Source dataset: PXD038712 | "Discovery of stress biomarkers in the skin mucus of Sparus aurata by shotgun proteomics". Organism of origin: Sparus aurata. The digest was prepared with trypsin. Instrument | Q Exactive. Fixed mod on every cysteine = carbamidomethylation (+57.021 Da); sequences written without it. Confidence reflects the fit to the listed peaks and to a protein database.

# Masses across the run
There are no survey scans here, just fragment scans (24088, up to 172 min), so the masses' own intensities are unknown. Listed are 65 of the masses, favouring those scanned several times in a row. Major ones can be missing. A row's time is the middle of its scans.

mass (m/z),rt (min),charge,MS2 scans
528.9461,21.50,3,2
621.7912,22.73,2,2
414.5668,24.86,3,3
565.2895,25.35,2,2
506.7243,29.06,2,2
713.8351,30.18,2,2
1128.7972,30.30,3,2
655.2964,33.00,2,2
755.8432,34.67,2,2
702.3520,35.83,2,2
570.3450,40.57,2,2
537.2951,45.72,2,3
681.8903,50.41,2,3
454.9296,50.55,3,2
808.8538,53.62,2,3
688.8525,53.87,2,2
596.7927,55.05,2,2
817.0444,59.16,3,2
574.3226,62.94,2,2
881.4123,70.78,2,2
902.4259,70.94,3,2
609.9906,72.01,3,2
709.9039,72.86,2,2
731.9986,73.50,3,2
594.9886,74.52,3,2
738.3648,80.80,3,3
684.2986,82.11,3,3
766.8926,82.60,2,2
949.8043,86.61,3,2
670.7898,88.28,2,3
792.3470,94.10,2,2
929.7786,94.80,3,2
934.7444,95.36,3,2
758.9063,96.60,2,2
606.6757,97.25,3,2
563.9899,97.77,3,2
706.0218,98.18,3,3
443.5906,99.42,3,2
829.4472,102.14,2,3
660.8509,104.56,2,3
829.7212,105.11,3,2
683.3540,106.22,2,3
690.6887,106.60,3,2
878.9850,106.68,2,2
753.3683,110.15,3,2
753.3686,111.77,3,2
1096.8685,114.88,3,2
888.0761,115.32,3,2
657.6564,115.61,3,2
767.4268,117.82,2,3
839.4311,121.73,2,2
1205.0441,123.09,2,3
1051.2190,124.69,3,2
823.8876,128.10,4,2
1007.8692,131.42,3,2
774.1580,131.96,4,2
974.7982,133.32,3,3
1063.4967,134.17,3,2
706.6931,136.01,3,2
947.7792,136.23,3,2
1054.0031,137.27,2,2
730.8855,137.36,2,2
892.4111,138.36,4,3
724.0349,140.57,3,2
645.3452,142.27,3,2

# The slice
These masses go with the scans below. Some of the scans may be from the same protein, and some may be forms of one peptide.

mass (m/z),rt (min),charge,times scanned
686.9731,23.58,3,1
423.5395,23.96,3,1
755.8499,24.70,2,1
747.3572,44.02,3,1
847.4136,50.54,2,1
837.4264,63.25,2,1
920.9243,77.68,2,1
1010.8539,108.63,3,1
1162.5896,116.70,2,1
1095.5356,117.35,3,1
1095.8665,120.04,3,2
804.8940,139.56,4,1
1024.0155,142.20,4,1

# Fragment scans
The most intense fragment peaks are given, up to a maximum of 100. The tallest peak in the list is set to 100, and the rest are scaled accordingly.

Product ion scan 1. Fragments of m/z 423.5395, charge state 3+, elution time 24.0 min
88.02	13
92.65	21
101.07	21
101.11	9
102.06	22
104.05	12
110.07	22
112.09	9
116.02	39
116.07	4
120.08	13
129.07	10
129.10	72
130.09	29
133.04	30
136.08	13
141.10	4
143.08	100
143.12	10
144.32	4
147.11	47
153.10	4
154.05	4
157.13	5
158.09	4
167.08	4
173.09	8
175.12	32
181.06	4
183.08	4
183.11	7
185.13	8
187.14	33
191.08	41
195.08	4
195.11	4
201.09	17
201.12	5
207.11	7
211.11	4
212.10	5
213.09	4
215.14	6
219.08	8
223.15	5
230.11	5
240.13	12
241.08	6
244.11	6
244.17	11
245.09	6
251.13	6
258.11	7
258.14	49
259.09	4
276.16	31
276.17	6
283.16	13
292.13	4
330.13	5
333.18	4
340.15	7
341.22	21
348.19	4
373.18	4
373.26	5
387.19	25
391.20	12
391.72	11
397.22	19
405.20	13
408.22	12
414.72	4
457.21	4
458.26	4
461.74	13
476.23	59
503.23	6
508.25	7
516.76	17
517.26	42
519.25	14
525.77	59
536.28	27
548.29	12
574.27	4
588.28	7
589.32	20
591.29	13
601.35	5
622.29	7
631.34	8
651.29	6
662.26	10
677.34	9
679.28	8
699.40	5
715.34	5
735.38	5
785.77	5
Rank 1: SMQEVEAYRR 95%
Fragment ions: 175.12 is y1, 283.16 is y4++, 397.22 is y6++, 461.74 is y7++, 525.77 is y8++, 591.29 is y9++, 219.08 is b2, 158.09 is y1-NH3, 548.29 is y4-NH3, 677.34 is y5-NH3, 516.76 is y8-H2O++, 517.26 is y8-NH3++, 191.08 is a2, 101.07 is immonium Q, 102.06 is immonium E, 104.05 is immonium M, 112.09 is immonium R-NH3, 136.08 is immonium Y
Apparently also in the isolation window: KFDQCLAEEK (3+, m/z 423.20): 147.11 is y1, 276.16 is y2, 276.17 is b2, 391.20 is b3, 405.20 is y3, 476.23 is y4, 519.25 is b4, 589.32 is y5, 679.28 is b5

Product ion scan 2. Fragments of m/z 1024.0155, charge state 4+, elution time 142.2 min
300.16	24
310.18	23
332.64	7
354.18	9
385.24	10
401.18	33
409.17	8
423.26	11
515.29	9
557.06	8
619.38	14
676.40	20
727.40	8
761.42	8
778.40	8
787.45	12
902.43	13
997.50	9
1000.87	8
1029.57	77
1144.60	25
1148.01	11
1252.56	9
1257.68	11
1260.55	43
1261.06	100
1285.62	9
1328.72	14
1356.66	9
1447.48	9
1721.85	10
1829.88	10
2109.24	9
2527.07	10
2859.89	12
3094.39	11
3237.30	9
Rank 1: LADISQVYTQNAEMRPLGCCMILVAIDPQQGPVLYK picked at isotope +1 80% or LADISQVYTQN(+0.98)AEMRPLGCCMILVAIDPQQGPVLYK 10%
Fragment ions under the best match: 310.18 is y2, 423.26 is y3, 619.38 is y5, 676.40 is y6, 1029.57 is y9, 515.29 is y9++, 1144.60 is y10, 1257.68 is y11, 1328.72 is y12, 300.16 is b3, 727.40 is b7, 354.18 is internal PQQ

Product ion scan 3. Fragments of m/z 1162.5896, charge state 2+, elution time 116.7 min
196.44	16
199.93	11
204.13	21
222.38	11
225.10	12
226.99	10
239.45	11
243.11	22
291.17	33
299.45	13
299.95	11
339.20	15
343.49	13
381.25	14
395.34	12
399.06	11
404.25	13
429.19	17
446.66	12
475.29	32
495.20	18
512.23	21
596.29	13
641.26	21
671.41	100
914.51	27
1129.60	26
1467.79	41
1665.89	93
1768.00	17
Rank 1: QNWTEPTPIQSQGWPVALSGK 99%
Fragment ions: 204.13 is y2, 291.17 is y3, 404.25 is y4, 475.29 is y5, 671.41 is y7, 914.51 is y9, 1129.60 is y11, 1467.79 is y14, 1665.89 is y16, 243.11 is b2, 429.19 is b3, 225.10 is b2-H2O, 512.23 is b4-H2O, 641.26 is b5-H2O, 339.20 is internal PIQ, 381.25 is internal PVAL

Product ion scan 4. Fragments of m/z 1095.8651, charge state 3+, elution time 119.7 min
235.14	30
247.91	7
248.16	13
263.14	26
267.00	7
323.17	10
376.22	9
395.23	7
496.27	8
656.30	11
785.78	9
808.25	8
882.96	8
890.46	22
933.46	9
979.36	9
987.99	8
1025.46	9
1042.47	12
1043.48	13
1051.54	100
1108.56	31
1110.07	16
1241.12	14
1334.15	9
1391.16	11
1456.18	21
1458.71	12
Rank 1: VYLEN(+0.98)GETYNPPQPTVRPLMTEVCTFTK 55% or VYLENGETYN(+0.98)PPQPTVRPLMTEVCTFTK 25%
Fragment ions under the best match: 248.16 is y2, 395.23 is y3, 496.27 is y4, 656.30 is y5, 890.46 is y15++, 1051.54 is y18++, 1108.56 is y19++, 1391.16 is y24++, 263.14 is b2, 376.22 is b3, 235.14 is a2, 323.17 is internal PPQ

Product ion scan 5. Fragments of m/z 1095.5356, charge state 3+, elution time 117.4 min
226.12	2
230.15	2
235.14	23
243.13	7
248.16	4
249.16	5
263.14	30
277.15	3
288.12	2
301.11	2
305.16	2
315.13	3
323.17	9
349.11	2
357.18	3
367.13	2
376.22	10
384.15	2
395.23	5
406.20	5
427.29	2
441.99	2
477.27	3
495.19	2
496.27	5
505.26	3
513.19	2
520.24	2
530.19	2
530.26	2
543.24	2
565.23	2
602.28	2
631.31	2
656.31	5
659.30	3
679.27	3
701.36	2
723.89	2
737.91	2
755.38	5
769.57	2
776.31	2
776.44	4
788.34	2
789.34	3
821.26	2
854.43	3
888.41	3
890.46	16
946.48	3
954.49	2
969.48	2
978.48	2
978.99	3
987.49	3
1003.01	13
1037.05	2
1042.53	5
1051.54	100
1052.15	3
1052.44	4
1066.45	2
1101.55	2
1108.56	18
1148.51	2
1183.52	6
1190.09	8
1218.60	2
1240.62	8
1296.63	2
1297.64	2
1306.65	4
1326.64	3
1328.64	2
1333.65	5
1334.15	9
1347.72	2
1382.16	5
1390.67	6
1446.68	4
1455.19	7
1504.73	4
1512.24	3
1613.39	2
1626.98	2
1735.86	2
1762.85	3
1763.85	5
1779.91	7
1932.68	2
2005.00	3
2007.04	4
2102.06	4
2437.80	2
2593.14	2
Rank 1: VYLENGETYNPPQPTVRPLMTEVCTFTK 99%
Fragment ions: 248.16 is y2, 395.23 is y3, 496.27 is y4, 656.31 is y5, 755.38 is y6, 1326.64 is y11, 1779.91 is y15, 890.46 is y15++, 954.49 is y16++, 2005.00 is y17, 1003.01 is y17++, 2102.06 is y18, 1051.54 is y18++, 1108.56 is y19++, 1190.09 is y20++, 1240.62 is y21++, 1333.65 is y23++, 1390.67 is y24++, 1455.19 is y25++, 263.14 is b2, 376.22 is b3, 505.26 is b4, 1183.52 is b10, 230.15 is y2-H2O, 1042.53 is y18-H2O++, 1296.63 is y22-NH3++, 1382.16 is y24-NH3++, 1446.68 is y25-NH3++, 602.28 is b5-NH3, 659.30 is b6-NH3, 788.34 is b7-NH3, 888.41 is b8-H2O, 1306.65 is b23-NH3++, 235.14 is a2, 477.27 is a4, 226.12 is internal PQ, 243.13 is internal LE, 249.16 is internal YL-CO, 277.15 is internal YL, 288.12 is internal GET, 301.11 is internal ENG, 323.17 is internal PPQ, 357.18 is internal LEN, 406.20 is internal YLE, 520.24 is internal YLEN, 1334.15 is y23++ isotope

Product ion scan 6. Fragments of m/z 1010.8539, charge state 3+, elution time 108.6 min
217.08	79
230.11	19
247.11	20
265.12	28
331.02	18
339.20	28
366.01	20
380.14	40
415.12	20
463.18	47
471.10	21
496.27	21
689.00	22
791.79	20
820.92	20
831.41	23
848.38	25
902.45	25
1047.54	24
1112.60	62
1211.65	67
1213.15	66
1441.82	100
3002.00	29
Rank 1: SEYTQPTPIQCQGVPIALSGRDMIGIAK 60%
Fragment ions: 1441.82 is y14, 1112.60 is y21++, 1211.65 is y23++, 217.08 is b2, 380.14 is b3, 463.18 is b4-H2O, 230.11 is internal TQ, 247.11 is internal YT-H2O, 265.12 is internal YT, 339.20 is internal PIQ

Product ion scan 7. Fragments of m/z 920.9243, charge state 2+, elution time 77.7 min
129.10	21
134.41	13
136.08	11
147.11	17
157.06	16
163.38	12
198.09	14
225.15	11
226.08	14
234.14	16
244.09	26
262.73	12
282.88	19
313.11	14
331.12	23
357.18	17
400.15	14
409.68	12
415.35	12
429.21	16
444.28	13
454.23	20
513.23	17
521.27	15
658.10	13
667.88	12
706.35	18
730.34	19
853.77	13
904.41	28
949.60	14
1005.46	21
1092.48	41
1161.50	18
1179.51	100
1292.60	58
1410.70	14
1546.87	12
Rank 1: SSSSSLLSSTSSFEGYSK 99%
Fragment ions: 147.11 is y1, 234.14 is y2, 454.23 is y4, 730.34 is y6, 904.41 is y8, 1005.46 is y9, 1092.48 is y10, 1179.51 is y11, 1292.60 is y12, 129.10 is y1-H2O, 1161.50 is y11-H2O, 157.06 is b2-H2O, 244.09 is b3-H2O, 331.12 is b4-H2O, 136.08 is immonium Y

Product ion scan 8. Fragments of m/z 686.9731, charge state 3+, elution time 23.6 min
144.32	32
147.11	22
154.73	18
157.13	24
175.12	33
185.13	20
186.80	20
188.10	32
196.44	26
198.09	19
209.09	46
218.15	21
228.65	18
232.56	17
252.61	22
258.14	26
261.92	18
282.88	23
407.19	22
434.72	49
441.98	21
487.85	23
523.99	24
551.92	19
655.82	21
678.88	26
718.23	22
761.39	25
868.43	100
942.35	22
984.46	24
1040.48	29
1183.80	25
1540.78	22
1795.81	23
Rank 1: not identified

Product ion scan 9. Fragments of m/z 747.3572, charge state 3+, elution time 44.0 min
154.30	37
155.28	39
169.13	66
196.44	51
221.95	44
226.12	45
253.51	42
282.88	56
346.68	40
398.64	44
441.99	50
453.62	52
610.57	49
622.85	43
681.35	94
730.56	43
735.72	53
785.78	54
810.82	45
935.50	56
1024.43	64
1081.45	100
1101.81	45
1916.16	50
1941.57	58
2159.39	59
Rank 1: ESSSRFQDSGPQGPVGSVYQK 60%
Fragment ions: 681.35 is y6, 1024.43 is b9, 1081.45 is b10

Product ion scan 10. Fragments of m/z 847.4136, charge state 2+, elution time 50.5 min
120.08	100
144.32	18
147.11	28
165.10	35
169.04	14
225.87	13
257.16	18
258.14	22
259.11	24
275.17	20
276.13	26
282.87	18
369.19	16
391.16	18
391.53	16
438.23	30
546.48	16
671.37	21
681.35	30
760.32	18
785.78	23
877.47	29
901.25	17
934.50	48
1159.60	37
Rank 1: FQDSGPQGPVGSVYQK 99%
Fragment ions: 147.11 is y1, 275.17 is y2, 438.23 is y3, 681.35 is y6, 877.47 is y8, 934.50 is y9, 1159.60 is y11, 276.13 is b2, 391.16 is b3, 760.32 is b7, 257.16 is y2-H2O, 258.14 is y2-NH3, 259.11 is b2-NH3, 120.08 is immonium F

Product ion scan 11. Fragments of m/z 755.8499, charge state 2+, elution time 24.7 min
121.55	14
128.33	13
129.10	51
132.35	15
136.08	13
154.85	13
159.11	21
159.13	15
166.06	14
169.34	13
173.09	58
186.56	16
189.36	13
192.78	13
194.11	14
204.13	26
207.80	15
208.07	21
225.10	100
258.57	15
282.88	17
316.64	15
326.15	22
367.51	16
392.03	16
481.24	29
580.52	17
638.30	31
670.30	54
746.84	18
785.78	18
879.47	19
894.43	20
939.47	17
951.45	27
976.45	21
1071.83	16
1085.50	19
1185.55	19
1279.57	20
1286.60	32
Rank 1: SHTSFGPTGSAGGYGK 90%
Fragment ions: 204.13 is y2, 481.24 is y5, 894.43 is y10, 951.45 is y11, 1185.55 is y13, 1286.60 is y14, 225.10 is b2, 326.15 is b3, 129.10 is y1-H2O, 746.84 is precursor-H2O++, 136.08 is immonium Y

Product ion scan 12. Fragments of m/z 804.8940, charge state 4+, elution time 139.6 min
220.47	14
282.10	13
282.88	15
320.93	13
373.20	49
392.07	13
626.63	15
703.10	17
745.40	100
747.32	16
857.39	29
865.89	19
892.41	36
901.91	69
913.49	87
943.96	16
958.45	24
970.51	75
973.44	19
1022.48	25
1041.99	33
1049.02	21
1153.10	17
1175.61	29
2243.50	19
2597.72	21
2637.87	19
Rank 1: LTGDREWDHTVGFDTALQGFGPAPLCSLR 60%
Fragment ions: 745.40 is y6, 373.20 is y6++, 913.49 is y8, 970.51 is y9, 973.44 is b8, 865.89 is b15++, 892.41 is b16-H2O++

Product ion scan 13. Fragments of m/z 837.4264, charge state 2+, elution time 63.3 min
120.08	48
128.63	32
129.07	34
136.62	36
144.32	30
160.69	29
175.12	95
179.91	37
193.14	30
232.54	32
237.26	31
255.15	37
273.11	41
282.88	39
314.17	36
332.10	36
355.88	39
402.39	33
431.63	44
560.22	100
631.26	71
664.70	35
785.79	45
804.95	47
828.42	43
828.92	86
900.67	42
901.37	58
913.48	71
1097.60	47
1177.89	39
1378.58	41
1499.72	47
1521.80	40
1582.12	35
Rank 1: (+42.01)-TESAEAIAADVDRKR 90%
Fragment ions: 175.12 is y1, 273.11 is b2, 560.22 is b5, 631.26 is b6, 1499.72 is b14, 913.48 is y8-NH3, 1097.60 is y10-NH3, 828.42 is precursor-H2O++, 828.92 is precursor-NH3++

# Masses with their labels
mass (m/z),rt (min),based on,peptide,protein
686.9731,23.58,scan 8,unknown,-
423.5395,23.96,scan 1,SMQEVEAYRR,DDX5
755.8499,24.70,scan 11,SHTSFGPTGSAGGYGK,DDX42
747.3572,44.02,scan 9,ESSSRFQDSGPQGPVGSVYQK (uncertain),"DBNL, if the peptide is right"
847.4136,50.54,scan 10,FQDSGPQGPVGSVYQK,DBNL
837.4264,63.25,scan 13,(+42.01)-TESAEAIAADVDRKR,apnl
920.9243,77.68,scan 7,SSSSSLLSSTSSFEGYSK,DDX42
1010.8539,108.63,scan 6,SEYTQPTPIQCQGVPIALSGRDMIGIAK (uncertain),"DDX42, if the peptide is right"
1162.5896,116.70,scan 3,QNWTEPTPIQSQGWPVALSGK,a variant or close relative of DDX5
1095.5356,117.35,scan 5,VYLENGETYNPPQPTVRPLMTEVCTFTK,apnl
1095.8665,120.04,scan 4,VYLEN(+0.98)GETYNPPQPTVRPLMTEVCTFTK (uncertain),"apnl, if the peptide is right"
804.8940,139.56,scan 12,LTGDREWDHTVGFDTALQGFGPAPLCSLR (uncertain),"ARMT1, if the peptide is right"
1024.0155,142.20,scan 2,LADISQVYTQNAEMRPLGCCMILVAIDPQQGPVLYK picked at isotope +1 (uncertain),Proteasome subunit alpha type (A0A671UPK0)

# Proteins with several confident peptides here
- Scans 1 and 3: 2 peptides of RNA helicase (DDX5, A0A671TY49) or of its close relatives.
- Scans 5 and 13: 2 peptides of DELTA-sagatoxin-Srs1a-like (apnl, A0A671XUX8). These scans cover residues 2-16 and 36-63 of its 186 residues. Scan 4 may belong here too.
- Scans 7 and 11: 2 peptides of ATP-dependent RNA helicase DDX42 (DDX42, A0A671YEZ9). These scans cover residues 36-51 and 674-691 of its 908 residues. Scan 6 may belong here too.